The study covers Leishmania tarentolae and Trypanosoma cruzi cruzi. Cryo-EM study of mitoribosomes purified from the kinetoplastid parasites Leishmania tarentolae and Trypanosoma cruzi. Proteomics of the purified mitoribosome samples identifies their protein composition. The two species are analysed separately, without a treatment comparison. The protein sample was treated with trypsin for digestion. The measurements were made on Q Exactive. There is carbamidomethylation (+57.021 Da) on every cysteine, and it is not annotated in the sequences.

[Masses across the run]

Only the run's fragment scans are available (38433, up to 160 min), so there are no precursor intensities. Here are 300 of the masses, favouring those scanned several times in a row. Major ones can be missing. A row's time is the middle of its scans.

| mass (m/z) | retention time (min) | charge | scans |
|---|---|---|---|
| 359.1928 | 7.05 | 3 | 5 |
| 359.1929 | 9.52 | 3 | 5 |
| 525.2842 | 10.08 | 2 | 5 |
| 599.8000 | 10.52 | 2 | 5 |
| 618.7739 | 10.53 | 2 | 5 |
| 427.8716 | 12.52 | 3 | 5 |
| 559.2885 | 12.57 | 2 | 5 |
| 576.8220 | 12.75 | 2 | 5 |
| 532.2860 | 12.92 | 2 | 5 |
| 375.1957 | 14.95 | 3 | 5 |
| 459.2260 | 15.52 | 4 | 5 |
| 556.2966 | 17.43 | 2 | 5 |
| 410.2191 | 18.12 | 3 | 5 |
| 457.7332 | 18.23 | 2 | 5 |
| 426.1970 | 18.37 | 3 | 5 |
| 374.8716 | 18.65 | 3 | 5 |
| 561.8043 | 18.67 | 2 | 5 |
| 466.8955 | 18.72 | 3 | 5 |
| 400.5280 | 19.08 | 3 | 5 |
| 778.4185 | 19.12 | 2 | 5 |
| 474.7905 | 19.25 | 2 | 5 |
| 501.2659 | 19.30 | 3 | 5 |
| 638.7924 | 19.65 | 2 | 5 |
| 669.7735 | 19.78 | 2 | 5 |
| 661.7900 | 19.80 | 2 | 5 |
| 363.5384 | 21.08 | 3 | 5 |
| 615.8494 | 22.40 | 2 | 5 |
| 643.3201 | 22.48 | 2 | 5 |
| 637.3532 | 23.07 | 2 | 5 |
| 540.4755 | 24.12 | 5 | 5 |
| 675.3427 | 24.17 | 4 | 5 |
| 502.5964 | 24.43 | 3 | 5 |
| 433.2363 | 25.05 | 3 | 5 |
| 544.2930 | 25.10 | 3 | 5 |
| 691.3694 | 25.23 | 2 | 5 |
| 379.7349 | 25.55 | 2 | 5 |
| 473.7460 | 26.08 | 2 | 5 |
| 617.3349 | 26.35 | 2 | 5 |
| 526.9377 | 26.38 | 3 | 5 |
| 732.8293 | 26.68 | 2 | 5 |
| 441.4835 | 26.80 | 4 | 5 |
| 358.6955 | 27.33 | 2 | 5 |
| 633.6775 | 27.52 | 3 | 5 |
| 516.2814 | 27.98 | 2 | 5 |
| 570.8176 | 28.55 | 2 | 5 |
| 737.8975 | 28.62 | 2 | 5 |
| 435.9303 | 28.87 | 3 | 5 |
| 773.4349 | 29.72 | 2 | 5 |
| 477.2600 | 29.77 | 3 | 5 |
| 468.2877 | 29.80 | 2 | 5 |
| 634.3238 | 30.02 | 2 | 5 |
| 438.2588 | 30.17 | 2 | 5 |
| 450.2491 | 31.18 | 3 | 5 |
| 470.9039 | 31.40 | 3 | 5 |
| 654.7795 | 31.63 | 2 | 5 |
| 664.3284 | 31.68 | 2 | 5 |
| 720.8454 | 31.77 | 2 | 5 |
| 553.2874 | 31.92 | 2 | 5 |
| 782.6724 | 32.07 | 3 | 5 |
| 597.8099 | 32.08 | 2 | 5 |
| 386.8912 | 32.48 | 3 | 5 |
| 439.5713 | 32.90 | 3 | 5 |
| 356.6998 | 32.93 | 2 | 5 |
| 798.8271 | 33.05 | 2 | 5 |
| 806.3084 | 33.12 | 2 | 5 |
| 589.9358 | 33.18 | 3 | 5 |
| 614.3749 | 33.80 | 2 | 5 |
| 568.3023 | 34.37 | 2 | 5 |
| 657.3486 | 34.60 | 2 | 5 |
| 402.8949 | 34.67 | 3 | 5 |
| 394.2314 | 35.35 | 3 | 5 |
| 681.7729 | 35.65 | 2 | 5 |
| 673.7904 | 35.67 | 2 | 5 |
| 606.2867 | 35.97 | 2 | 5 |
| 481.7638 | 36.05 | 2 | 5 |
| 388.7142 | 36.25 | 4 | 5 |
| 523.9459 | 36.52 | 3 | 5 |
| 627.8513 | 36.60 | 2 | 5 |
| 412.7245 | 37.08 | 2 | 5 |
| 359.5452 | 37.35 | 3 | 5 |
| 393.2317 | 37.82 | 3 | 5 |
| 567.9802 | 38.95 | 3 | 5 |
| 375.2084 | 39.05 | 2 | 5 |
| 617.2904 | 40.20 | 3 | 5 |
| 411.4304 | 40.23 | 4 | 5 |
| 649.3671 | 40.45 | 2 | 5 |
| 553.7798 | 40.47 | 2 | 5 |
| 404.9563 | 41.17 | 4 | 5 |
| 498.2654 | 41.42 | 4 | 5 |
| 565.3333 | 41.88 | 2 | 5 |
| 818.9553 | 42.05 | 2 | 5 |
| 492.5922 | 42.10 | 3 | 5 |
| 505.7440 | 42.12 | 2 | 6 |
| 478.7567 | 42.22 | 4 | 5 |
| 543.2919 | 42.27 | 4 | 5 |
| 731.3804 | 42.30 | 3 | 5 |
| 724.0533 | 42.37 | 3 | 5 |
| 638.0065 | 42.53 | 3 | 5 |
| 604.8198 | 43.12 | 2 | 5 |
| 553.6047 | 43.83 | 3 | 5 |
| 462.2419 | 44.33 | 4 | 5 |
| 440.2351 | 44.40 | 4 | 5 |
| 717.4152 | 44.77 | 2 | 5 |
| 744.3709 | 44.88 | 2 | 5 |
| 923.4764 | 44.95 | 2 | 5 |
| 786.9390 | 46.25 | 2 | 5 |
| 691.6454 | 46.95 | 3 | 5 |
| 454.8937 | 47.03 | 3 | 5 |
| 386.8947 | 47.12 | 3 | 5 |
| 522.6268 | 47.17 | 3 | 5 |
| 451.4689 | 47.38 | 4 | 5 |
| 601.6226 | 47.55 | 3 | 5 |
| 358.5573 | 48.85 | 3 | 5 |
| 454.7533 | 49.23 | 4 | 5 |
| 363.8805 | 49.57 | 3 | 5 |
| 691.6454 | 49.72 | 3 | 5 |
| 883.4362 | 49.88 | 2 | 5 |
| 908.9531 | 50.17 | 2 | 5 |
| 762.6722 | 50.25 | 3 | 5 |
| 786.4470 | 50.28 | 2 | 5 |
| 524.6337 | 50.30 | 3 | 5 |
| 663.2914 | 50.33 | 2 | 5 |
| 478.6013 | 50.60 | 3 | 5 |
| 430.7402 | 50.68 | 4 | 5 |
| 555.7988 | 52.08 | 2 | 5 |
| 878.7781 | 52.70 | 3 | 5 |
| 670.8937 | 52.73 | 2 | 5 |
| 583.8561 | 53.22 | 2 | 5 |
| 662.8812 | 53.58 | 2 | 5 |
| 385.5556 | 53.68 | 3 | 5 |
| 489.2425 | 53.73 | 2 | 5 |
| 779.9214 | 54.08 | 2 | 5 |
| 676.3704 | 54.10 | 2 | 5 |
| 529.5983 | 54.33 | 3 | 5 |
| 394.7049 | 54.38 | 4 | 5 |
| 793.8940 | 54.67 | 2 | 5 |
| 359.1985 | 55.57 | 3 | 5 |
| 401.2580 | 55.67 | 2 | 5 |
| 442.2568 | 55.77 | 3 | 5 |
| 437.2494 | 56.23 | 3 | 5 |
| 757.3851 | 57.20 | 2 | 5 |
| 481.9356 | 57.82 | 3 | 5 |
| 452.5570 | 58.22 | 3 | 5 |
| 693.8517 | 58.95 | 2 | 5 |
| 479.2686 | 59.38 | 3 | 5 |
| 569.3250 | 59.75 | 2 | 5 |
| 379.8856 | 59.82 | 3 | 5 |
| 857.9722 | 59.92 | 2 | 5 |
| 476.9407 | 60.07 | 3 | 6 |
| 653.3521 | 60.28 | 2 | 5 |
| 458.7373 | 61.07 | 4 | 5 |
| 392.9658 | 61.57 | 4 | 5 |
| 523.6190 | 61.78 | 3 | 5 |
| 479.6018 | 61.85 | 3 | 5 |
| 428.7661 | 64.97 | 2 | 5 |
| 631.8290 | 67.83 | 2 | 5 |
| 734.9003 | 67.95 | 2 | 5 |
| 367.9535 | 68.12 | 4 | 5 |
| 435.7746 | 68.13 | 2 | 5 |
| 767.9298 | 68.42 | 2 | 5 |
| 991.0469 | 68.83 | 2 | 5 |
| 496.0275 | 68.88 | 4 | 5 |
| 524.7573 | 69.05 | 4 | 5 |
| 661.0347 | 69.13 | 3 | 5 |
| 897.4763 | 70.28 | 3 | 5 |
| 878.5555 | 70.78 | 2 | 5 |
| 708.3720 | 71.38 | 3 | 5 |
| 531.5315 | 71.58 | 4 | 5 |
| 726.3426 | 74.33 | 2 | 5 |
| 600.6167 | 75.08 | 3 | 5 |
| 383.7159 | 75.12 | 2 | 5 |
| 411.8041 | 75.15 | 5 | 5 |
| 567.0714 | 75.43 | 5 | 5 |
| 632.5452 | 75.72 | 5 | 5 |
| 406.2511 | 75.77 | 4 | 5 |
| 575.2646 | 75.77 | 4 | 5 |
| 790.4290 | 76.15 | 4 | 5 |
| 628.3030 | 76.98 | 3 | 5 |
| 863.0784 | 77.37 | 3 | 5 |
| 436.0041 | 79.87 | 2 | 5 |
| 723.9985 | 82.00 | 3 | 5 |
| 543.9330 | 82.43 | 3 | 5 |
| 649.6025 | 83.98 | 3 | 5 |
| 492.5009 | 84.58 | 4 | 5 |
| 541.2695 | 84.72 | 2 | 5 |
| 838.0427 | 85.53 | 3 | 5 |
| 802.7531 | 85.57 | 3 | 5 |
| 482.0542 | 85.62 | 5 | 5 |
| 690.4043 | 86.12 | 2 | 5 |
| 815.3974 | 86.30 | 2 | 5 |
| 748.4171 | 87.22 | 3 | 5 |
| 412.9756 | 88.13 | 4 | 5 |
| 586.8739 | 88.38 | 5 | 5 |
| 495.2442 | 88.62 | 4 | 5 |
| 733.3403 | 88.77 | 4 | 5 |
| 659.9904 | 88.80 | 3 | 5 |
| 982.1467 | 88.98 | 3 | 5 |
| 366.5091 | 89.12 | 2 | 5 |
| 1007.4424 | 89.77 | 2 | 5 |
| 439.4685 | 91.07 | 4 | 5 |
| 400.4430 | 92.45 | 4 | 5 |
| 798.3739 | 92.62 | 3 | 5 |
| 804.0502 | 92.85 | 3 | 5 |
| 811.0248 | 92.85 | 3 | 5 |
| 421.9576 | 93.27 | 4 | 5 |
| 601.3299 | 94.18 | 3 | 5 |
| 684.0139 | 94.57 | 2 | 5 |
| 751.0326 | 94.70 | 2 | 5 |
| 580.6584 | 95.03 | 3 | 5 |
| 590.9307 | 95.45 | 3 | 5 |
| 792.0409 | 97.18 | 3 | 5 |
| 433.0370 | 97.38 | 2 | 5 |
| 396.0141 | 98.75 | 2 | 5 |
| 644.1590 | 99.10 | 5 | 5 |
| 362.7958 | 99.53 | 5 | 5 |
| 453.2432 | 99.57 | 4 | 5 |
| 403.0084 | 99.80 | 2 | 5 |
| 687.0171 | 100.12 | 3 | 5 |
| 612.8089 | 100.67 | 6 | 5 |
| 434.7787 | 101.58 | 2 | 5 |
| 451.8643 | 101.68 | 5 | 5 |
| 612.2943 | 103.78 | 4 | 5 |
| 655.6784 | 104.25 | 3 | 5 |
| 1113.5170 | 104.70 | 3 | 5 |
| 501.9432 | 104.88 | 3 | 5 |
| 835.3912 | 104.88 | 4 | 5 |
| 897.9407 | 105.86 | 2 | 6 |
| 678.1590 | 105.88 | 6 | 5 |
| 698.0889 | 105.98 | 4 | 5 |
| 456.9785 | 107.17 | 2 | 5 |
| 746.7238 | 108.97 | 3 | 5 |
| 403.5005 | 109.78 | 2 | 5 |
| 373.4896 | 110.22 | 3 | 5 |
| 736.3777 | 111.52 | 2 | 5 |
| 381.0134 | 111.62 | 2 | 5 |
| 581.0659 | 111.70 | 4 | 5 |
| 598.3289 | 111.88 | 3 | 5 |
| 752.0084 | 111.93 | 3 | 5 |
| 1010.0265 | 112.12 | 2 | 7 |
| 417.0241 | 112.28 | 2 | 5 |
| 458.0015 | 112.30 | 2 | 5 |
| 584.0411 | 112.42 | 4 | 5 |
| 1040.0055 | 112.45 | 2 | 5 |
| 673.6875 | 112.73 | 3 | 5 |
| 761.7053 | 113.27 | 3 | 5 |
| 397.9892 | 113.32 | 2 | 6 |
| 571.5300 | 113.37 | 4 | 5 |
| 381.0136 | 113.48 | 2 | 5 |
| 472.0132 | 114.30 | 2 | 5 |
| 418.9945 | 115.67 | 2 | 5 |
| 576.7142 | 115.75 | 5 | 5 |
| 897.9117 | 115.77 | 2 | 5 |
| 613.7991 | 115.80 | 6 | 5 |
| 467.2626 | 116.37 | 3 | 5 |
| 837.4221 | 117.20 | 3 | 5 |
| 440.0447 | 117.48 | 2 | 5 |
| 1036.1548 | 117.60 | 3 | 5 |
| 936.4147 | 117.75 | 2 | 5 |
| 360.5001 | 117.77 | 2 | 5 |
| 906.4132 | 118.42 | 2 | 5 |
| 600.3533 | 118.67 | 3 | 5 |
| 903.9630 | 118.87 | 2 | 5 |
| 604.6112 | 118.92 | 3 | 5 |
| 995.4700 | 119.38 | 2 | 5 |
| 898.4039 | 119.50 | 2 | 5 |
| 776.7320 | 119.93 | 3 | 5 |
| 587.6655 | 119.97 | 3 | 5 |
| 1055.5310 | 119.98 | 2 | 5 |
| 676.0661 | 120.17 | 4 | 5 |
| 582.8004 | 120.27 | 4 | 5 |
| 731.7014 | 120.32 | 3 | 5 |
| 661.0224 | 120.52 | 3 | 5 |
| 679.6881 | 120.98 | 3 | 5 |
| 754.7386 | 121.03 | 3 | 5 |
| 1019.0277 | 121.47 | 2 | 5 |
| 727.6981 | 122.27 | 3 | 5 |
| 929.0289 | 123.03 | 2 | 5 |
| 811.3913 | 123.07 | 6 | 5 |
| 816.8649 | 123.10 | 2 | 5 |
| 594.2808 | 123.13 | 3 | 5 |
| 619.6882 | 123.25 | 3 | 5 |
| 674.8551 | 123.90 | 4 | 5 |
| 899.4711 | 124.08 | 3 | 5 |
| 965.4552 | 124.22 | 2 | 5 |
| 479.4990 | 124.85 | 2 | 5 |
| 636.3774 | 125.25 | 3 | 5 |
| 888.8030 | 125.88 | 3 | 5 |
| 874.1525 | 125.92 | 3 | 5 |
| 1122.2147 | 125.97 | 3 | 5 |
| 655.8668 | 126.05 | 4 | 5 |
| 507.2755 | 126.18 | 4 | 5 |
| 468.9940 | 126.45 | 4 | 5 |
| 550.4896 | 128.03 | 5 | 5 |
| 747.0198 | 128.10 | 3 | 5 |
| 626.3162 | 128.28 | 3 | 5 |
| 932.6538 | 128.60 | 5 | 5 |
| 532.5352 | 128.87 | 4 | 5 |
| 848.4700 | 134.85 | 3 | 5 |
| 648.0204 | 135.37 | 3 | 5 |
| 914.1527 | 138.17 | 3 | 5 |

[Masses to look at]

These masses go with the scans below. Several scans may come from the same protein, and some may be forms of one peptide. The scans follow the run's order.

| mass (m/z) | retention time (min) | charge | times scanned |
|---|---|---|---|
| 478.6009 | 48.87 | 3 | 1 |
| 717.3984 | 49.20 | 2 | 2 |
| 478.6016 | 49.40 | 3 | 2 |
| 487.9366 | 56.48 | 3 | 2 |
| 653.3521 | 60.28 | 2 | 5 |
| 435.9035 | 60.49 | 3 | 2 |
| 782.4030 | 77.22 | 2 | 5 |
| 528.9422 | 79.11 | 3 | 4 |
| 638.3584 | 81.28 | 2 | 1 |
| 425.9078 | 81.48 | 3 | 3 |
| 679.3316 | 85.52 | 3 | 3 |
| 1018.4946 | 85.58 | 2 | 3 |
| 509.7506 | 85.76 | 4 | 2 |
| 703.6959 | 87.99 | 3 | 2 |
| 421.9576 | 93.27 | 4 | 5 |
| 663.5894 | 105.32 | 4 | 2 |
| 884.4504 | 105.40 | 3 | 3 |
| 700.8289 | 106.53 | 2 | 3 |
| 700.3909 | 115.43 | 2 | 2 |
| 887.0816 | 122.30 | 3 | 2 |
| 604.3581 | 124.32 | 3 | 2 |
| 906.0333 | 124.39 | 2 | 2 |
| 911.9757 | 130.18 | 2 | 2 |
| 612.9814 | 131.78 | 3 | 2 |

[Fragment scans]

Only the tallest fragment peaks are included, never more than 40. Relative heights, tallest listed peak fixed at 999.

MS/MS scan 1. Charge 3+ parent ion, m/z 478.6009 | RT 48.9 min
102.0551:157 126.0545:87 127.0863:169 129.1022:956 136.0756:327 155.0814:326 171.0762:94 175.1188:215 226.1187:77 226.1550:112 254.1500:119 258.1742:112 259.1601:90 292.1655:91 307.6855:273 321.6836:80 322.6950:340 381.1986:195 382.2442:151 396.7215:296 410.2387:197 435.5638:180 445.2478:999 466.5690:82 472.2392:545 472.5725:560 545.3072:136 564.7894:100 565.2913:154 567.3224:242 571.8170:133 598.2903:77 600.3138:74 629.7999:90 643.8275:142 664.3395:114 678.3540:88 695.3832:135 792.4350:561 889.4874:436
Leading candidate: YKGPVPPQYTRK - 90%
Protein: Uncharacterized protein (C3747_31g243, A0A2V2X2M0, Trypanosoma cruzi)
Peak annotations: 129.1022: y1-H2O | 136.0756: immonium Y | 254.1500: int(GPV) | 292.1655: b2 | 321.6836: b6(2+) | 382.2442: int(KGPV) | 396.7215: y6(2+) | 445.2478: y7(2+) | 545.3072: b5 | 567.3224: y4 | 571.8170: y10(2+) | 678.3540: y5-NH3 | 695.3832: y5 | 792.4350: y6 | 889.4874: y7

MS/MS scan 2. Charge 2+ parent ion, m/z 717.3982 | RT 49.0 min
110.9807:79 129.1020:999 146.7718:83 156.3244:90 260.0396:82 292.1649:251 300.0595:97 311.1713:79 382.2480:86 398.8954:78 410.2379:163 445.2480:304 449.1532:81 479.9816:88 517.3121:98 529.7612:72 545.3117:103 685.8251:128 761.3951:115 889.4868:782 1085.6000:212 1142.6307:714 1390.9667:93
Same neutral mass as scan 1, at another charge and at about the same time. Recurring here: that scan's b2, b5, y7 and y7(2+).
Leading candidate: YKGPVPPQYTRK - 90%
Protein: Uncharacterized protein (C3747_31g243, A0A2V2X2M0, Trypanosoma cruzi)
Peak annotations: 129.1020: y1-H2O | 292.1649: b2 | 445.2480: y7(2+) | 517.3121: a5 | 545.3117: b5 | 889.4868: y7 | 1085.6000: y9 | 1142.6307: y10

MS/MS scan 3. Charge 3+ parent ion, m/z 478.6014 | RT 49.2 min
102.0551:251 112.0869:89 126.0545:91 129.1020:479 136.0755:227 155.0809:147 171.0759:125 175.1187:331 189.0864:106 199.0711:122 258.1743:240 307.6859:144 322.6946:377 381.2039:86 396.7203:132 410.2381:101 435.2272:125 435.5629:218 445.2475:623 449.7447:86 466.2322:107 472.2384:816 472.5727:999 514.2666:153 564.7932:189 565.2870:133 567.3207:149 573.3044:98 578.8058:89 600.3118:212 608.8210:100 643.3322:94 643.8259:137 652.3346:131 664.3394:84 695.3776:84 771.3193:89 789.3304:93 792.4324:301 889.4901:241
Same precursor as scan 1 and at about the same time. Recurring here: that scan's y4, y5, y6, y6(2+), y7 and y7(2+).
Leading candidate: YKGPVPPQYTRK - 90%
Protein: Uncharacterized protein (C3747_31g243, A0A2V2X2M0, Trypanosoma cruzi)
Peak annotations: 112.0869: immonium R-NH3 | 129.1020: y1-H2O | 136.0755: immonium Y | 396.7203: y6(2+) | 445.2475: y7(2+) | 567.3207: y4 | 695.3776: y5 | 792.4324: y6 | 889.4901: y7

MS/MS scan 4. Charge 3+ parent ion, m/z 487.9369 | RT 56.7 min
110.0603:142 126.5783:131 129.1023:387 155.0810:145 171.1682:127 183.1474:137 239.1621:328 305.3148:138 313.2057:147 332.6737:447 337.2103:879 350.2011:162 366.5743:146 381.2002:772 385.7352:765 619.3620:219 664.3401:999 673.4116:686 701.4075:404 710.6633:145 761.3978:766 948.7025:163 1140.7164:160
Leading candidate: RYKGPVPPQYTR - 60%; something unlisted - 40%
Protein: Uncharacterized protein (C3747_31g243, A0A2V2X2M0, Trypanosoma cruzi), if the peptide is right
Peak annotations: 155.0810: int(GP) | 332.6737: y5(2+) | 381.2002: y6(2+) | 664.3401: y5 | 673.4116: a6 | 701.4075: b6 | 761.3978: y6

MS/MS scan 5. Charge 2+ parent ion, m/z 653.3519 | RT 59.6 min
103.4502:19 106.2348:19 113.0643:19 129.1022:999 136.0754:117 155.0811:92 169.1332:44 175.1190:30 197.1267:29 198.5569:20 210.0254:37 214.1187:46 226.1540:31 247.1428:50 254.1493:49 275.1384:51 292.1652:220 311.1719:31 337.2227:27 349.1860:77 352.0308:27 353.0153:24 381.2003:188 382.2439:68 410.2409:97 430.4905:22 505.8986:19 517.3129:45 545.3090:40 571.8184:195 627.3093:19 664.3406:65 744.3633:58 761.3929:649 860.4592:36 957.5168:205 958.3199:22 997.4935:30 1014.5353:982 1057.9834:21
Compared with scan 1, this peptide measures about 128.09 Da lighter. The peaks in common include scan 1's b2 and b5. Moved by the same mass, divided by the ion's charge: scan 1's y6 to 664.3406 (y5 here), y7 to 761.3929 (y6 here), y7(2+) to 381.2003 (y6(2+) here).
Leading candidate: YKGPVPPQYTR - 99%
Protein: Uncharacterized protein (C3747_31g243, A0A2V2X2M0, Trypanosoma cruzi)
Peak annotations: 136.0754: immonium Y | 155.0811: int(GP) | 169.1332: int(PV-CO) | 175.1190: y1 | 197.1267: int(PV) | 254.1493: int(GPV) | 275.1384: b2-NH3 | 292.1652: b2 | 349.1860: b3 | 381.2003: y6(2+) | 382.2439: int(KGPV) | 517.3129: a5 | 545.3090: b5 | 571.8184: y10(2+) | 664.3406: y5 | 744.3633: y6-NH3 | 761.3929: y6 | 860.4592: y7 | 957.5168: y8 | 1014.5353: y9

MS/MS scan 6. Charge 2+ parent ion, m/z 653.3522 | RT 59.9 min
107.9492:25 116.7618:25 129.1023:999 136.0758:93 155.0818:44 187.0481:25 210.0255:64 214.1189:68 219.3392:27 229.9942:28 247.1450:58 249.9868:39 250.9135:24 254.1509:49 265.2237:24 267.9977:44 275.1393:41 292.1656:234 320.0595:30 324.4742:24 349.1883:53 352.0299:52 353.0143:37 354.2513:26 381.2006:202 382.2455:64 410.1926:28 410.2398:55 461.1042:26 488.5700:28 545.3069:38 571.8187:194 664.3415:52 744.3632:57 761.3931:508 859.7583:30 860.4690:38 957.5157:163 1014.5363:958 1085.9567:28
Same precursor as scan 5 and at about the same time. The peaks in common include that scan's b5, y5, y6, y6(2+), y7, y8, y9 and y10(2+).
Leading candidate: YKGPVPPQYTR - 99%
Protein: Uncharacterized protein (C3747_31g243, A0A2V2X2M0, Trypanosoma cruzi)
Peak annotations: 136.0758: immonium Y | 155.0818: int(GP) | 254.1509: int(GPV) | 275.1393: b2-NH3 | 292.1656: b2 | 349.1883: b3 | 381.2006: y6(2+) | 382.2455: int(KGPV) | 545.3069: b5 | 571.8187: y10(2+) | 664.3415: y5 | 744.3632: y6-NH3 | 761.3931: y6 | 860.4690: y7 | 957.5157: y8 | 1014.5363: y9

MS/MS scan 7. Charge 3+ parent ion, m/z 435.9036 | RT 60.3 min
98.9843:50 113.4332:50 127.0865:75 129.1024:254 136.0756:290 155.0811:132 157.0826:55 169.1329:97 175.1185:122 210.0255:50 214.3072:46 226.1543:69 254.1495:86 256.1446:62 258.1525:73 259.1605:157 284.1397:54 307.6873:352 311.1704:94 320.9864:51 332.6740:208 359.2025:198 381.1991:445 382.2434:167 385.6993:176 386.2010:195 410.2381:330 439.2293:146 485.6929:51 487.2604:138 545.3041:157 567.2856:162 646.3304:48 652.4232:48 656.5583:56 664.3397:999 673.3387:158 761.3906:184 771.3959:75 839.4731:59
The same neutral mass as scan 5, in a different charge state. Shared peaks include that scan's b5, y1, y5, y6 and y6(2+).
Leading candidate: YKGPVPPQYTR - 99%
Protein: Uncharacterized protein (C3747_31g243, A0A2V2X2M0, Trypanosoma cruzi)
Peak annotations: 127.0865: int(GP-CO) | 136.0756: immonium Y | 155.0811: int(GP) | 175.1185: y1 | 254.1495: int(GPV) | 258.1525: y2-H2O | 332.6740: y5(2+) | 381.1991: y6(2+) | 382.2434: int(KGPV) | 439.2293: y3 | 545.3041: b5 | 567.2856: y4 | 646.3304: y5-H2O | 664.3397: y5 | 761.3906: y6

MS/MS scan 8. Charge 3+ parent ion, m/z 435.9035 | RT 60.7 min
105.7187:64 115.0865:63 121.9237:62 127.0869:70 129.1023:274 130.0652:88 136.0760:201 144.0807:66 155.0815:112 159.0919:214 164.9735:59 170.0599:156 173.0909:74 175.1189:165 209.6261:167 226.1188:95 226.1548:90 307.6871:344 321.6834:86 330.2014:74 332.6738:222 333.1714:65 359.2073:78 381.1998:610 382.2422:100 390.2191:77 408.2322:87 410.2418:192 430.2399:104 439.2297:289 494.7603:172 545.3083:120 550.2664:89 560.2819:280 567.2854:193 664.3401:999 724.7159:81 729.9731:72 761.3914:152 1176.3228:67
The same precursor as scan 7 and at about the same time. Recurring here: that scan's b5, y1, y3, y4, y5, y5(2+), y6 and y6(2+).
Leading candidate: YKGPVPPQYTR - 99%
Protein: Uncharacterized protein (C3747_31g243, A0A2V2X2M0, Trypanosoma cruzi)
Peak annotations: 127.0869: int(GP-CO) | 136.0760: immonium Y | 155.0815: int(GP) | 175.1189: y1 | 226.1188: int(PQ) | 321.6834: b6(2+) | 332.6738: y5(2+) | 381.1998: y6(2+) | 382.2422: int(KGPV) | 439.2297: y3 | 545.3083: b5 | 550.2664: y4-NH3 | 567.2854: y4 | 664.3401: y5 | 761.3914: y6

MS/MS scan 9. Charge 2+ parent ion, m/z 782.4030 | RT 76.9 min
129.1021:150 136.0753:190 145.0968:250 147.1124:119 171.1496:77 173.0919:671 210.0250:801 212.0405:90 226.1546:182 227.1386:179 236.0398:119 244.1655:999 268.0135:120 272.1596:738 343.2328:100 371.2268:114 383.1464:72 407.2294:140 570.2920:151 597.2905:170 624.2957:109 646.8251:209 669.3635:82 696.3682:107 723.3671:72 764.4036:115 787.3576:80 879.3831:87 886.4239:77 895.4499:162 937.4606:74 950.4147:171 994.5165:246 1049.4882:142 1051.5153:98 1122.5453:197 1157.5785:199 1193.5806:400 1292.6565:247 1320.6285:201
Leading candidate: TAVVAANHMVYYPK - 99%
Protein: 30s ribosomal protein S17-like protein (LtaPh_3538600, A0A640KTH7, Leishmania tarentolae)
Peak annotations: 129.1021: y1-H2O | 136.0753: immonium Y | 145.0968: a2 | 147.1124: y1 | 173.0919: b2 | 226.1546: y2-H2O | 227.1386: y2-NH3 | 244.1655: y2 | 272.1596: b3 | 343.2328: a4 | 371.2268: b4 | 407.2294: y3 | 570.2920: y4 | 597.2905: y10(2+) | 646.8251: y11(2+) | 669.3635: y5 | 696.3682: y12(2+) | 723.3671: y13-NH3(2+) | 764.4036: b8 | 895.4499: b9 | 937.4606: y7 | 994.5165: b10 | 1051.5153: y8 | 1122.5453: y9 | 1157.5785: b11 | 1193.5806: y10 | 1292.6565: y11 | 1320.6285: b12

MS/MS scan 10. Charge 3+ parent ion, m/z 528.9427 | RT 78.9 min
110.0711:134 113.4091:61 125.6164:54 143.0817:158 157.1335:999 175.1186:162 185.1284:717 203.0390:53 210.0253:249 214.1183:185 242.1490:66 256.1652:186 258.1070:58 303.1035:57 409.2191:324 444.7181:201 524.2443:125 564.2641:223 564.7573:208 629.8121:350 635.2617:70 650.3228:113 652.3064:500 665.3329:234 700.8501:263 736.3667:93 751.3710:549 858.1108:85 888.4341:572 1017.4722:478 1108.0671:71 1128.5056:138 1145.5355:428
Leading candidate: LAAAIQEHVQDAYR - 99%
Protein: 30s ribosomal protein S17-like protein (LtaPh_3538600, A0A640KTH7, Leishmania tarentolae)
Peak annotations: 110.0711: immonium H | 143.0817: int(AA) | 157.1335: a2 | 175.1186: y1 | 185.1284: b2 | 214.1183: int(AAA) | 242.1490: int(IQ) | 256.1652: b3 | 258.1070: int(QE) | 409.2191: y3 | 444.7181: y7(2+) | 524.2443: y4 | 564.2641: y9-H2O(2+) | 564.7573: y9-NH3(2+) | 629.8121: y10(2+) | 652.3064: y5 | 665.3329: y11(2+) | 700.8501: y12(2+) | 736.3667: y13(2+) | 751.3710: y6 | 888.4341: y7 | 1017.4722: y8 | 1128.5056: y9-NH3 | 1145.5355: y9

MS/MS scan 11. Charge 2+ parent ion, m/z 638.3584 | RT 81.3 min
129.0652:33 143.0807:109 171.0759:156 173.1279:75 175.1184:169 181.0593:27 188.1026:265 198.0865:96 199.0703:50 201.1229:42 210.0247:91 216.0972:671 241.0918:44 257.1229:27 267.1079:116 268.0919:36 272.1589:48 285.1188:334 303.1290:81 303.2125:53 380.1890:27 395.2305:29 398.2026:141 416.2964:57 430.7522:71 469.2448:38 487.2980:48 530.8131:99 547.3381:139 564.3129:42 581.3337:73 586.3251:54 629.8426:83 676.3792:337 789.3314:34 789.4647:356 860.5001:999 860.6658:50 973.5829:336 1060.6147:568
Leading candidate: NTSIAIEMIKR - 99%
Protein: Uncharacterized protein (C3747_31g243, A0A2V2X2M0, Trypanosoma cruzi)
Peak annotations: 173.1279: int(SI-CO) | 175.1184: y1 | 188.1026: a2 | 198.0865: b2-H2O | 199.0703: b2-NH3 | 201.1229: int(SI) | 216.0972: b2 | 272.1589: int(SIA) | 285.1188: b3-H2O | 303.1290: b3 | 303.2125: y2 | 395.2305: y6(2+) | 398.2026: b4-H2O | 416.2964: y3 | 430.7522: y7(2+) | 487.2980: y8(2+) | 530.8131: y9(2+) | 547.3381: y4 | 581.3337: y10(2+) | 629.8426: parent-NH3(2+) | 676.3792: y5 | 789.4647: y6 | 860.5001: y7 | 973.5829: y8 | 1060.6147: y9

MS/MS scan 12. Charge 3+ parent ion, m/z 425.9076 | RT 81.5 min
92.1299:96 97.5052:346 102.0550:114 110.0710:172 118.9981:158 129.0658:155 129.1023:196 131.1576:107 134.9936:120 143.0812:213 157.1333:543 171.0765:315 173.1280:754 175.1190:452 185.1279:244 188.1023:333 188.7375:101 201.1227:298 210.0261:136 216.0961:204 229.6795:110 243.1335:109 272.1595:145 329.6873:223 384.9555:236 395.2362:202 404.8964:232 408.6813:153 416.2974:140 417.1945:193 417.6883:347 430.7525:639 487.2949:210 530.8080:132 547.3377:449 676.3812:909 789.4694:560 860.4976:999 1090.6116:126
The same neutral mass as scan 11, at another charge and at about the same time. Shared peaks include that scan's y4, y5, y6, y6(2+), y7, y7(2+), y8(2+) and y9(2+).
Leading candidate: NTSIAIEMIKR - 99%
Protein: Uncharacterized protein (C3747_31g243, A0A2V2X2M0, Trypanosoma cruzi)
Peak annotations: 102.0550: immonium E | 157.1333: int(IA-CO) | 173.1280: int(SI-CO) | 175.1190: y1 | 185.1279: int(IA) | 188.1023: a2 | 201.1227: int(SI) | 216.0961: b2 | 243.1335: int(IE) | 272.1595: int(SIA) | 329.6873: y5-H2O(2+) | 395.2362: y6(2+) | 416.2974: y3 | 430.7525: y7(2+) | 487.2949: y8(2+) | 530.8080: y9(2+) | 547.3377: y4 | 676.3812: y5 | 789.4694: y6 | 860.4976: y7

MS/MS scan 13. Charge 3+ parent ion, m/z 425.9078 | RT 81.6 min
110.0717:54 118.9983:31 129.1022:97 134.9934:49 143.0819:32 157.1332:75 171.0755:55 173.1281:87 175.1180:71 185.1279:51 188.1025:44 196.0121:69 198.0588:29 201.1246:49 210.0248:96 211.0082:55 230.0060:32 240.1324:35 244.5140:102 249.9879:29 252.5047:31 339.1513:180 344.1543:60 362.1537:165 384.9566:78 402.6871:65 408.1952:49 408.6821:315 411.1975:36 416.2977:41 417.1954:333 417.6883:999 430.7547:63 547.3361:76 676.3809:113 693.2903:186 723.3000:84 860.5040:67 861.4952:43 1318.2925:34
The same precursor as scan 12 and at about the same time. Recurring here: that scan's y1, y3, y4, y5, y7 and y7(2+).
Leading candidate: NTSIAIEMIKR - 90%
Protein: Uncharacterized protein (C3747_31g243, A0A2V2X2M0, Trypanosoma cruzi)
Peak annotations: 175.1180: y1 | 188.1025: a2 | 416.2977: y3 | 430.7547: y7(2+) | 547.3361: y4 | 676.3809: y5 | 860.5040: y7

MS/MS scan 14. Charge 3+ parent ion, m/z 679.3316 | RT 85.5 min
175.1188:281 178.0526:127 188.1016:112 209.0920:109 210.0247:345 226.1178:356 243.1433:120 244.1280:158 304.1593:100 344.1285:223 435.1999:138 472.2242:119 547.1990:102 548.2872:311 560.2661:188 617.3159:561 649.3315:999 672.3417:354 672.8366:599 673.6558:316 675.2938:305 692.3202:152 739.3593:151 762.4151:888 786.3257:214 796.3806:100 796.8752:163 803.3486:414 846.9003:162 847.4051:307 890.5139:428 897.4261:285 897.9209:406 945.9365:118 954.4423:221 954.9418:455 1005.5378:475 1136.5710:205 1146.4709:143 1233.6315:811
Leading candidate: KNTTDDQPMDKLTLMER - 99%
Protein: Uncharacterized protein (C3747_31g243, A0A2V2X2M0, Trypanosoma cruzi)
Peak annotations: 175.1188: y1 | 226.1178: b2-NH3 | 243.1433: b2 | 244.1280: int(DK) | 304.1593: y2 | 344.1285: int(PMD) | 435.1999: y3 | 472.2242: int(PMDK) | 548.2872: y4 | 560.2661: b5 | 617.3159: y10(2+) | 649.3315: y5 | 672.3417: y11-H2O(2+) | 672.8366: y11-NH3(2+) | 673.6558: parent-NH3(3+) | 675.2938: b6 | 762.4151: y6 | 786.3257: b7-NH3 | 796.3806: y13(2+) | 796.8752: y13(2+) isotope | 803.3486: b7 | 846.9003: y14(2+) | 847.4051: y14(2+) isotope | 890.5139: y7 | 897.4261: y15(2+) | 897.9209: y15(2+) isotope | 945.9365: y16-NH3(2+) | 954.4423: y16(2+) | 954.9418: y16(2+) isotope | 1005.5378: y8 | 1136.5710: y9 | 1146.4709: b10 | 1233.6315: y10

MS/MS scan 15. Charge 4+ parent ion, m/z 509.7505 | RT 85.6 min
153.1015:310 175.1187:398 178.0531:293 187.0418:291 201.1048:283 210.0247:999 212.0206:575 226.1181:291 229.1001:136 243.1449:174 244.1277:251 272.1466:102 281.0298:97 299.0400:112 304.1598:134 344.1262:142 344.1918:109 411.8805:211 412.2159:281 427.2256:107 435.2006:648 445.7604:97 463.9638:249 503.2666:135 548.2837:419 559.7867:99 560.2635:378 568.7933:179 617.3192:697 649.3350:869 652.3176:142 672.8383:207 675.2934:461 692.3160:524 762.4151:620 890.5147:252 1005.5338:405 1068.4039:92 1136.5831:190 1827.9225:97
The same neutral mass as scan 14, in a different charge state and at about the same time. Recurring here: scan 14's y3, y4, y5, y6, y7, y8, y9 and y10(2+).
Leading candidate: KNTTDDQPMDKLTLMER - 99%
Protein: Uncharacterized protein (C3747_31g243, A0A2V2X2M0, Trypanosoma cruzi)
Peak annotations: 175.1187: y1 | 201.1048: int(PM-CO) | 226.1181: b2-NH3 | 229.1001: int(PM) | 243.1449: b2 | 244.1277: int(DK) | 304.1598: y2 | 344.1262: int(PMD) | 344.1918: b3 | 411.8805: y10(3+) | 412.2159: y10(3+) isotope | 427.2256: b4-H2O | 435.2006: y3 | 445.7604: y7(2+) | 503.2666: y8(2+) | 548.2837: y4 | 559.7867: y9-H2O(2+) | 560.2635: b5 | 568.7933: y9(2+) | 617.3192: y10(2+) | 649.3350: y5 | 672.8383: y11-NH3(2+) | 675.2934: b6 | 762.4151: y6 | 890.5147: y7 | 1005.5338: y8 | 1136.5831: y9

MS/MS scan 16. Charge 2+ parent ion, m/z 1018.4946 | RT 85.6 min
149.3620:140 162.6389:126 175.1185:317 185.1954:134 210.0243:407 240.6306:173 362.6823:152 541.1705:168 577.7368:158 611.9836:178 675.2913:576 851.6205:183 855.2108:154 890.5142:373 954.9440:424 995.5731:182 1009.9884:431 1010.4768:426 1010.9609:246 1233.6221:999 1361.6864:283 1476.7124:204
Same neutral mass as scan 14, in a different charge state and at about the same time. Shared peaks include scan 14's b6, y1, y7 and y10.
Leading candidate: KNTTDDQPMDKLTLMER - 90%
Protein: Uncharacterized protein (C3747_31g243, A0A2V2X2M0, Trypanosoma cruzi)
Peak annotations: 175.1185: y1 | 675.2913: b6 | 890.5142: y7 | 1233.6221: y10 | 1361.6864: y11 | 1476.7124: y12

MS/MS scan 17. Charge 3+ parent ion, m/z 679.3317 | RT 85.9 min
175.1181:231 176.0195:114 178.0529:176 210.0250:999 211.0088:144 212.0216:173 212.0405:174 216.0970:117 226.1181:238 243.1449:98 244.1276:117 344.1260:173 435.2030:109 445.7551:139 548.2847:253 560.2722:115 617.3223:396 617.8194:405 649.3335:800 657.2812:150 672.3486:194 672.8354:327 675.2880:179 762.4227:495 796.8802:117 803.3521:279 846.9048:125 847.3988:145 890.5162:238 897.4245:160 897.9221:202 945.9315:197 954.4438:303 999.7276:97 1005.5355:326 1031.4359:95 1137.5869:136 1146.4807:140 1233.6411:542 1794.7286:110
The same precursor as scan 14 and at about the same time. Shared peaks include scan 14's y6, y7, y8, y10, y10(2+), y14(2+), y15(2+) and y16(2+).
Leading candidate: KNTTDDQPMDKLTLMER - 99%
Protein: Uncharacterized protein (C3747_31g243, A0A2V2X2M0, Trypanosoma cruzi)
Peak annotations: 175.1181: y1 | 216.0970: int(NT) | 226.1181: b2-NH3 | 243.1449: b2 | 244.1276: int(DK) | 344.1260: int(PMD) | 435.2030: y3 | 445.7551: y7(2+) | 548.2847: y4 | 560.2722: b5 | 617.3223: y10(2+) | 617.8194: y10(2+) isotope | 649.3335: y5 | 657.2812: b6-H2O | 672.3486: y11-H2O(2+) | 672.8354: y11-NH3(2+) | 675.2880: b6 | 762.4227: y6 | 803.3521: b7 | 846.9048: y14(2+) | 847.3988: y14(2+) isotope | 890.5162: y7 | 897.4245: y15(2+) | 897.9221: y15(2+) isotope | 945.9315: y16-NH3(2+) | 954.4438: y16(2+) | 1005.5355: y8 | 1031.4359: b9 | 1146.4807: b10 | 1233.6411: y10

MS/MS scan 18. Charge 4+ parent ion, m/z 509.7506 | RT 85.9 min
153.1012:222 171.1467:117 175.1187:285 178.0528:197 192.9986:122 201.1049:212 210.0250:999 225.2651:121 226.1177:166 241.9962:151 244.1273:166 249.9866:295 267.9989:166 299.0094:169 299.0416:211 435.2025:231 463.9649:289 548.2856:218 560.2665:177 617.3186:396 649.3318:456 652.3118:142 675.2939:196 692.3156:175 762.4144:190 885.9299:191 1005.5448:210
Same neutral mass as scan 17, in a different charge state and at about the same time. Shared peaks include scan 17's b6, y1, y3, y4, y5, y6, y8 and y10(2+).
Leading candidate: KNTTDDQPMDKLTLMER - 99%
Protein: Uncharacterized protein (C3747_31g243, A0A2V2X2M0, Trypanosoma cruzi)
Peak annotations: 175.1187: y1 | 226.1177: b2-NH3 | 435.2025: y3 | 548.2856: y4 | 560.2665: b5 | 617.3186: y10(2+) | 649.3318: y5 | 675.2939: b6 | 762.4144: y6 | 1005.5448: y8

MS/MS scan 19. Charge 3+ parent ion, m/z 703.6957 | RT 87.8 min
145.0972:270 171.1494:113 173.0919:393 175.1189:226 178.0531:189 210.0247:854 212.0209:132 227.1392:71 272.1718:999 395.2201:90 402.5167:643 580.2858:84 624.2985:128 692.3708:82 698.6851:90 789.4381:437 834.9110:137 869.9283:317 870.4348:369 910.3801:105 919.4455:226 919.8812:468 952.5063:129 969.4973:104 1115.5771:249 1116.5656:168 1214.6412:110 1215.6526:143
Compared with scan 9, the neutral mass is about 545.27 Da heavier. The peaks in common include that scan's b2. Shifted by that mass: scan 9's y1 to 692.3708 (y5 here), y2 to 789.4381 (y6 here), y3 to 952.5063 (y7 here), y4 to 1115.5771 (y8 here), y5 to 1214.6412 (y9 here).
Leading candidate: TAVVAANHMVYYPKFNQR - 99%
Protein: 30s ribosomal protein S17-like protein (LtaPh_3538600, A0A640KTH7, Leishmania tarentolae)
Peak annotations: 145.0972: a2 | 173.0919: b2 | 175.1189: y1 | 395.2201: y6(2+) | 692.3708: y5 | 789.4381: y6 | 869.9283: y14(2+) | 870.4348: y14(2+) isotope | 919.4455: y15(2+) | 952.5063: y7 | 1115.5771: y8 | 1214.6412: y9 | 1215.6526: y9 isotope

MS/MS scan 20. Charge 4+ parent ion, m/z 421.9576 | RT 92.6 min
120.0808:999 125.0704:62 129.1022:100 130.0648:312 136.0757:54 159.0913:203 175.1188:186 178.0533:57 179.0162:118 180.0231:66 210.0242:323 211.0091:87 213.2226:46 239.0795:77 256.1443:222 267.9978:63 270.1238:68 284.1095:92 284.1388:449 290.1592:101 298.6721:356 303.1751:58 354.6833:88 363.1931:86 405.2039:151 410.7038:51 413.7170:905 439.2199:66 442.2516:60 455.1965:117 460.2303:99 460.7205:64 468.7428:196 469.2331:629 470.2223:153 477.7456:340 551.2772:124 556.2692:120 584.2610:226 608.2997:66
Leading candidate: PWWNFQTEHRQR - 99%
Protein: 30s ribosomal protein S17-like protein (LtaPh_3538600, A0A640KTH7, Leishmania tarentolae)
Peak annotations: 120.0808: immonium F | 159.0913: immonium W | 175.1188: y1 | 256.1443: a2 | 284.1388: b2 | 290.1592: y4-NH3(2+) | 298.6721: y4(2+) | 303.1751: y2 | 354.6833: y5-NH3(2+) | 363.1931: y5(2+) | 405.2039: y6-NH3(2+) | 413.7170: y6(2+) | 442.2516: y3-NH3 | 468.7428: y7-H2O(2+) | 469.2331: y7-NH3(2+) | 470.2223: b3 | 477.7456: y7(2+) | 551.2772: y8(2+) | 556.2692: a4 | 584.2610: b4 | 608.2997: y9(2+)

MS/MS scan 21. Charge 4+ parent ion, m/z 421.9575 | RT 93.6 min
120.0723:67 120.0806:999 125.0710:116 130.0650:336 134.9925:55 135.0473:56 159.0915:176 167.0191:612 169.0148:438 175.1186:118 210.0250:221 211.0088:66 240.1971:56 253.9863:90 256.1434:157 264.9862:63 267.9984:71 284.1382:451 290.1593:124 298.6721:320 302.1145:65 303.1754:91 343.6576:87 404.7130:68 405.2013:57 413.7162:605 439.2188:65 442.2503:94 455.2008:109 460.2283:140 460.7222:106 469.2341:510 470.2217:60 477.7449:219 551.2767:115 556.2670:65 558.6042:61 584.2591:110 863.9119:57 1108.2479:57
Same precursor as scan 20. Shared peaks include that scan's b3, b4, y1, y2, y4(2+), y6(2+), y7(2+) and y8(2+).
Leading candidate: PWWNFQTEHRQR - 99%
Protein: 30s ribosomal protein S17-like protein (LtaPh_3538600, A0A640KTH7, Leishmania tarentolae)
Peak annotations: 120.0806: immonium F | 159.0915: immonium W | 175.1186: y1 | 256.1434: a2 | 284.1382: b2 | 290.1593: y4-NH3(2+) | 298.6721: y4(2+) | 303.1754: y2 | 404.7130: y6-H2O(2+) | 405.2013: y6-NH3(2+) | 413.7162: y6(2+) | 442.2503: y3-NH3 | 469.2341: y7-NH3(2+) | 470.2217: b3 | 477.7449: y7(2+) | 551.2767: y8(2+) | 556.2670: a4 | 584.2591: b4

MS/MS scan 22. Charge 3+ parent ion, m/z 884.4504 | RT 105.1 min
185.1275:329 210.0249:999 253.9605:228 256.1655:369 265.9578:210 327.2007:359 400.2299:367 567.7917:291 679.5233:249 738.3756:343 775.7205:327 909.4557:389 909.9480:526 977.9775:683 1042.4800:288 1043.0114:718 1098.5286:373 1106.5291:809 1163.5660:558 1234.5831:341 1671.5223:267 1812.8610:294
Relative to scan 10, the neutral mass is about 1066.52 Da heavier. The peaks in common include scan 10's b2 and b3. Shifted by that mass, divided by the ion's charge: that scan's y7(2+) to 977.9775 (y17(2+) here).
Leading candidate: LAAAIQEHVQDAYRFAGPTPDQPR - 90%
Protein: 30s ribosomal protein S17-like protein (LtaPh_3538600, A0A640KTH7, Leishmania tarentolae)
Peak annotations: 185.1275: b2 | 256.1655: b3 | 327.2007: b4 | 400.2299: y3 | 738.3756: y13(2+) | 909.4557: y16(2+) | 977.9775: y17(2+) | 1106.5291: y19(2+)

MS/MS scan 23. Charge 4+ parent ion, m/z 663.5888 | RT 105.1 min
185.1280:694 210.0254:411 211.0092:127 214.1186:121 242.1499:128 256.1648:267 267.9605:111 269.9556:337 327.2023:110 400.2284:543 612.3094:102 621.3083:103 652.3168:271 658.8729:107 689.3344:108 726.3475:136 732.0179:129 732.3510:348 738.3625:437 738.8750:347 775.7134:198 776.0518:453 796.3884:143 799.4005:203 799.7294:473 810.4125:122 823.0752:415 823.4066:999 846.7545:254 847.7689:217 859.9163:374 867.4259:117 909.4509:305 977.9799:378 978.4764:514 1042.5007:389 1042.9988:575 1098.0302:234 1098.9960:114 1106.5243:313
Same neutral mass as scan 22, at another charge and at about the same time. Shared peaks include scan 22's b2, b3, b4, y3, y13(2+), y16(2+), y17(2+) and y19(2+).
Leading candidate: LAAAIQEHVQDAYRFAGPTPDQPR - 99%
Protein: 30s ribosomal protein S17-like protein (LtaPh_3538600, A0A640KTH7, Leishmania tarentolae)
Peak annotations: 185.1280: b2 | 214.1186: int(AAA) | 242.1499: int(IQ) | 256.1648: b3 | 327.2023: b4 | 400.2284: y3 | 612.3094: y5 | 652.3168: y17(3+) | 738.3625: y13(2+) | 775.7134: y20(3+) | 776.0518: y20(3+) isotope | 799.4005: y21(3+) | 799.7294: y21(3+) isotope | 810.4125: y7 | 823.0752: y22(3+) | 823.4066: y22(3+) isotope | 846.7545: y23(3+) | 859.9163: y15(2+) | 867.4259: y8 | 909.4509: y16(2+) | 977.9799: y17(2+) | 978.4764: y17(2+) isotope | 1042.5007: y18(2+) | 1042.9988: y18(2+) isotope | 1106.5243: y19(2+)

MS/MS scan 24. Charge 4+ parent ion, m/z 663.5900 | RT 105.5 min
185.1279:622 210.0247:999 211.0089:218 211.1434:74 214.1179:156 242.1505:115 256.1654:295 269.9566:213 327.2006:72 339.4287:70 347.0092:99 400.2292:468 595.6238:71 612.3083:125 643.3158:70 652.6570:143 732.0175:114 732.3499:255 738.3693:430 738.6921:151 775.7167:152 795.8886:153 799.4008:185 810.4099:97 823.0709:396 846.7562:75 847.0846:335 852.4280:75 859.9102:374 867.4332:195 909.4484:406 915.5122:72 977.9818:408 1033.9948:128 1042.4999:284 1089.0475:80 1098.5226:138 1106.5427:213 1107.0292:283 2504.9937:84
The same neutral mass as scan 22, at another charge and at about the same time. Recurring here: scan 22's b2, b3, b4, y3, y13(2+), y16(2+), y17(2+) and y19(2+).
Leading candidate: LAAAIQEHVQDAYRFAGPTPDQPR - 99%
Protein: 30s ribosomal protein S17-like protein (LtaPh_3538600, A0A640KTH7, Leishmania tarentolae)
Peak annotations: 185.1279: b2 | 214.1179: int(AAA) | 242.1505: int(IQ) | 256.1654: b3 | 327.2006: b4 | 400.2292: y3 | 612.3083: y5 | 738.3693: y13(2+) | 775.7167: y20(3+) | 795.8886: y14(2+) | 799.4008: y21(3+) | 810.4099: y7 | 823.0709: y22(3+) | 846.7562: y23(3+) | 859.9102: y15(2+) | 867.4332: y8 | 909.4484: y16(2+) | 915.5122: b9-H2O | 977.9818: y17(2+) | 1033.9948: y18-NH3(2+) | 1042.4999: y18(2+) | 1106.5427: y19(2+)

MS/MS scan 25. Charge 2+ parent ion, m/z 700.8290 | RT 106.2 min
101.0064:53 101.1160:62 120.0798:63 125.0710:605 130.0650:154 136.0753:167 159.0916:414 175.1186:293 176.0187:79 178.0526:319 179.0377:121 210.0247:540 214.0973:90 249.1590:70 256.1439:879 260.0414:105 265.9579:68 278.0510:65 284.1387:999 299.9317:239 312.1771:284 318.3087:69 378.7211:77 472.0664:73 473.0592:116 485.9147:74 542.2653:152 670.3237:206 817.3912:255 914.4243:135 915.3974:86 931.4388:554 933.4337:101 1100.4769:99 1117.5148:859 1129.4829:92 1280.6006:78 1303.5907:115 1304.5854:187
Leading candidate: PWWNFQTEHR - 99%
Protein: 30s ribosomal protein S17-like protein (LtaPh_3538600, A0A640KTH7, Leishmania tarentolae)
Peak annotations: 120.0798: immonium F | 159.0916: immonium W | 175.1186: y1 | 256.1439: a2 | 284.1387: b2 | 312.1771: y2 | 542.2653: y4 | 670.3237: y5 | 817.3912: y6 | 931.4388: y7 | 1100.4769: y8-NH3 | 1117.5148: y8 | 1303.5907: y9

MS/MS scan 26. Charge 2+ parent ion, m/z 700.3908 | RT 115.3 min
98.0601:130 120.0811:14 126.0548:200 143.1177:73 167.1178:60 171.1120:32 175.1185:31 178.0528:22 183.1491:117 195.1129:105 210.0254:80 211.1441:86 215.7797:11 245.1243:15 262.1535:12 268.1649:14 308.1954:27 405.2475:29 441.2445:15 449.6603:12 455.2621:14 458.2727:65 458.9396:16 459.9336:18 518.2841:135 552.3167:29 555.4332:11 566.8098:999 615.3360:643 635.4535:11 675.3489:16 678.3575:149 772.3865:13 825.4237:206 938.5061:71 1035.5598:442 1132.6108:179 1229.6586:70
Leading candidate: AVPPPLFGYPVSR - 99%
Protein: 30s ribosomal protein S17-like protein (LtaPh_3538600, A0A640KTH7, Leishmania tarentolae)
Peak annotations: 120.0811: immonium F | 143.1177: a2 | 167.1178: int(PP-CO) | 171.1120: b2 | 175.1185: y1 | 183.1491: int(PL-CO) | 195.1129: int(PP) | 211.1441: int(PL) | 245.1243: y2-NH3 | 262.1535: y2 | 268.1649: b3 | 308.1954: int(PPL) | 405.2475: int(PPPL) | 441.2445: y4-NH3 | 455.2621: int(PPLF) | 458.2727: y4 | 518.2841: y9(2+) | 552.3167: int(PPPLF) | 566.8098: y10(2+) | 615.3360: y11(2+) | 675.3489: int(PPLFGY) | 678.3575: y6 | 825.4237: y7 | 938.5061: y8 | 1035.5598: y9 | 1132.6108: y10 | 1229.6586: y11

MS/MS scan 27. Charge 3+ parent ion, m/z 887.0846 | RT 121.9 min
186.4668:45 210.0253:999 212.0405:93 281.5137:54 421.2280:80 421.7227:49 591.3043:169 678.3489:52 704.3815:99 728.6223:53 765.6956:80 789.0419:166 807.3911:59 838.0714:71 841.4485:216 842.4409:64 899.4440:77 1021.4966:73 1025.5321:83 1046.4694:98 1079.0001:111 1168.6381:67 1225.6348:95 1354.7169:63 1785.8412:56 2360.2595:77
Leading candidate: FFAHDEDLACVEGDLVHIKQCR - 90%
Protein: 30s ribosomal protein S17-like protein (LtaPh_3538600, A0A640KTH7, Leishmania tarentolae)
Peak annotations: 421.2280: y6(2+) | 591.3043: y4 | 704.3815: y5 | 789.0419: y20(3+) | 807.3911: y13(2+) | 841.4485: y6 | 899.4440: y15(2+) | 1021.4966: y17(2+) | 1046.4694: b9 | 1079.0001: y18(2+) | 1168.6381: y9 | 1225.6348: y10

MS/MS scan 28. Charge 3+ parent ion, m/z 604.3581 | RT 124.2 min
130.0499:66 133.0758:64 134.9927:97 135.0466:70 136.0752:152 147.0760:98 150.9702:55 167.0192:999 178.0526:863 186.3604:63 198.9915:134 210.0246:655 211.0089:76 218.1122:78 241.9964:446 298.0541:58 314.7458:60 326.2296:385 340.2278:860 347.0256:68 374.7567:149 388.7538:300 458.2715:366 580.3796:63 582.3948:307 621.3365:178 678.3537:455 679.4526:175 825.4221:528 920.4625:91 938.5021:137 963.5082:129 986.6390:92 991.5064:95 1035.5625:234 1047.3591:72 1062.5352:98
Compared with scan 26, the neutral mass is about 411.29 Da heavier. Recurring here: scan 26's y4, y6, y7, y8 and y9. Moved by the same mass: scan 26's b2 to 582.3948 (b6 here), b3 to 679.4526 (b7 here).
Leading candidate: LGLKAVPPPLFGYPVSR - 99%
Protein: 30s ribosomal protein S17-like protein (LtaPh_3538600, A0A640KTH7, Leishmania tarentolae)
Peak annotations: 136.0752: immonium Y | 340.2278: b7(2+) | 388.7538: b8(2+) | 458.2715: y4 | 582.3948: b6 | 621.3365: y5 | 678.3537: y6 | 679.4526: b7 | 825.4221: y7 | 938.5021: y8 | 986.6390: b10 | 1035.5625: y9

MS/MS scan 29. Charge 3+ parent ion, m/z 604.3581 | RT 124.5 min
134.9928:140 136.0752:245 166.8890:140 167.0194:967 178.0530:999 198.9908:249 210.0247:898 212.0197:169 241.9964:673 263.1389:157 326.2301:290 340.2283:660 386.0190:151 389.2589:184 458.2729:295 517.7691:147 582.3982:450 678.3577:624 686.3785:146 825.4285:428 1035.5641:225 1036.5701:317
The same precursor as scan 28 and at about the same time. Shared peaks include scan 28's b6, b7(2+), y4, y6, y7 and y9.
Leading candidate: LGLKAVPPPLFGYPVSR - 90%
Protein: 30s ribosomal protein S17-like protein (LtaPh_3538600, A0A640KTH7, Leishmania tarentolae)
Peak annotations: 136.0752: immonium Y | 340.2283: b7(2+) | 458.2729: y4 | 582.3982: b6 | 678.3577: y6 | 825.4285: y7 | 1035.5641: y9

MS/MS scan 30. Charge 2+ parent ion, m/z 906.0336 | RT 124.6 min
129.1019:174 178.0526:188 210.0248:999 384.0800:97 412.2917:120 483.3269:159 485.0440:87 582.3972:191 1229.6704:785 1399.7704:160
Leading candidate: LGLKAVPPPLFGYPVSR - 60%; something unlisted - 40%
Protein: 30s ribosomal protein S17-like protein (LtaPh_3538600, A0A640KTH7, Leishmania tarentolae), if the peptide is right
Peak annotations: 412.2917: b4 | 483.3269: b5 | 582.3972: b6 | 1229.6704: y11 | 1399.7704: y13

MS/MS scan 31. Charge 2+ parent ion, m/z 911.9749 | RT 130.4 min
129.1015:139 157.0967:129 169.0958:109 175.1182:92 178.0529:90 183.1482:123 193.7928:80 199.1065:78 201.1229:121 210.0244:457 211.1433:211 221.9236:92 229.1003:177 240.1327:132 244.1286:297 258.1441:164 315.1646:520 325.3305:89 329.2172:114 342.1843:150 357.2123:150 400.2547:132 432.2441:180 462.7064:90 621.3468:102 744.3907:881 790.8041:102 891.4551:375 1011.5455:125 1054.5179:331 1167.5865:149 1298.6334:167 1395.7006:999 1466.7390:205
Leading candidate: ISGVAPMLYFPTNPTSK - 99%
Protein: Uncharacterized protein (C3747_31g243, A0A2V2X2M0, Trypanosoma cruzi)
Peak annotations: 129.1015: y1-H2O | 157.0967: int(GV) | 169.0958: int(AP) | 199.1065: int(PT) | 201.1229: b2 | 229.1003: int(PM) | 240.1327: b3-H2O | 244.1286: int(SGV) | 258.1441: b3 | 315.1646: int(SGVA) | 329.2172: a4 | 342.1843: int(PML) | 357.2123: b4 | 432.2441: y4 | 744.3907: y7 | 891.4551: y8 | 1054.5179: y9 | 1298.6334: y11 | 1395.7006: y12 | 1466.7390: y13

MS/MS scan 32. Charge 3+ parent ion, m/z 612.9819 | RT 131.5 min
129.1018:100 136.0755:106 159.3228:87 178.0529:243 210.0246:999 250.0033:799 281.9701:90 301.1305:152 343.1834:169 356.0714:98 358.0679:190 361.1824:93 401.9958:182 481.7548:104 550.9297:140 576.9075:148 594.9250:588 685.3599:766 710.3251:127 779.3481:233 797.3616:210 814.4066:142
Leading candidate: HYYVFSILEPNIEGR - 90%
Protein: 30s ribosomal protein S17-like protein (LtaPh_3538600, A0A640KTH7, Leishmania tarentolae)
Peak annotations: 136.0755: immonium Y | 301.1305: b2 | 343.1834: y6(2+) | 361.1824: y3 | 685.3599: y6 | 710.3251: b5 | 779.3481: b6-H2O | 797.3616: b6 | 814.4066: y7

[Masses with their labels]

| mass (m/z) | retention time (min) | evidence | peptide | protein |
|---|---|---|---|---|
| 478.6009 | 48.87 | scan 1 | YKGPVPPQYTRK | Uncharacterized protein (A0A2V2X2M0) |
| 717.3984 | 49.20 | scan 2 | YKGPVPPQYTRK | Uncharacterized protein (A0A2V2X2M0) |
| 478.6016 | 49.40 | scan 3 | YKGPVPPQYTRK | Uncharacterized protein (A0A2V2X2M0) |
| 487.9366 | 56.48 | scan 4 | RYKGPVPPQYTR (uncertain) | Uncharacterized protein (A0A2V2X2M0), if the peptide is right |
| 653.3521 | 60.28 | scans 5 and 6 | YKGPVPPQYTR | Uncharacterized protein (A0A2V2X2M0) |
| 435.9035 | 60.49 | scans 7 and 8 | YKGPVPPQYTR | Uncharacterized protein (A0A2V2X2M0) |
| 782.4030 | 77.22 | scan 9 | TAVVAANHMVYYPK | 30s ribosomal protein S17-like protein (A0A640KTH7) |
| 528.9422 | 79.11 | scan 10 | LAAAIQEHVQDAYR | 30s ribosomal protein S17-like protein (A0A640KTH7) |
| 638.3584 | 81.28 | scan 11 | NTSIAIEMIKR | Uncharacterized protein (A0A2V2X2M0) |
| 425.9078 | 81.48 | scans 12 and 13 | NTSIAIEMIKR | Uncharacterized protein (A0A2V2X2M0) |
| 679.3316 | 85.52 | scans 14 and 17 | KNTTDDQPMDKLTLMER | Uncharacterized protein (A0A2V2X2M0) |
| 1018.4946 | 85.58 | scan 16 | KNTTDDQPMDKLTLMER | Uncharacterized protein (A0A2V2X2M0) |
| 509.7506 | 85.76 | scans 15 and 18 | KNTTDDQPMDKLTLMER | Uncharacterized protein (A0A2V2X2M0) |
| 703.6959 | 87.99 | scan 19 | TAVVAANHMVYYPKFNQR | 30s ribosomal protein S17-like protein (A0A640KTH7) |
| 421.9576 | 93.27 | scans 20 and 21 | PWWNFQTEHRQR | 30s ribosomal protein S17-like protein (A0A640KTH7) |
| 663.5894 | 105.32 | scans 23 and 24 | LAAAIQEHVQDAYRFAGPTPDQPR | 30s ribosomal protein S17-like protein (A0A640KTH7) |
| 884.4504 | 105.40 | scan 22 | LAAAIQEHVQDAYRFAGPTPDQPR | 30s ribosomal protein S17-like protein (A0A640KTH7) |
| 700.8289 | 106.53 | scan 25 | PWWNFQTEHR | 30s ribosomal protein S17-like protein (A0A640KTH7) |
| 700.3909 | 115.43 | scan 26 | AVPPPLFGYPVSR | 30s ribosomal protein S17-like protein (A0A640KTH7) |
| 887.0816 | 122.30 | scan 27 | FFAHDEDLACVEGDLVHIKQCR | 30s ribosomal protein S17-like protein (A0A640KTH7) |
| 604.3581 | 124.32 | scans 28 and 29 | LGLKAVPPPLFGYPVSR | 30s ribosomal protein S17-like protein (A0A640KTH7) |
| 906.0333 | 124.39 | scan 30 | LGLKAVPPPLFGYPVSR (uncertain) | 30s ribosomal protein S17-like protein (A0A640KTH7), if the peptide is right |
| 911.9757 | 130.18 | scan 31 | ISGVAPMLYFPTNPTSK | Uncharacterized protein (A0A2V2X2M0) |
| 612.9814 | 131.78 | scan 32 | HYYVFSILEPNIEGR | 30s ribosomal protein S17-like protein (A0A640KTH7) |

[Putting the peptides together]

- Scans 1, 2, 3, 5, 6, 7, 8, 11, 12, 13, 14, 15, 16, 17, 18 and 31: 5 peptides of Uncharacterized protein (C3747_31g243, A0A2V2X2M0, Trypanosoma cruzi). These scans cover residues 17-33, 43-65 and 89-105 of its 370 residues. Scan 4 may belong here too.
- Scans 9, 10, 19, 20, 21, 22, 23, 24, 25, 26, 27, 28, 29 and 32: 10 peptides of 30s ribosomal protein S17-like protein (LtaPh_3538600, A0A640KTH7, Leishmania tarentolae). These scans cover residues 10-21, 106-123, 130-151, 158-172, 177-193 and 210-233 of its 312 residues. Scan 30 may belong here too.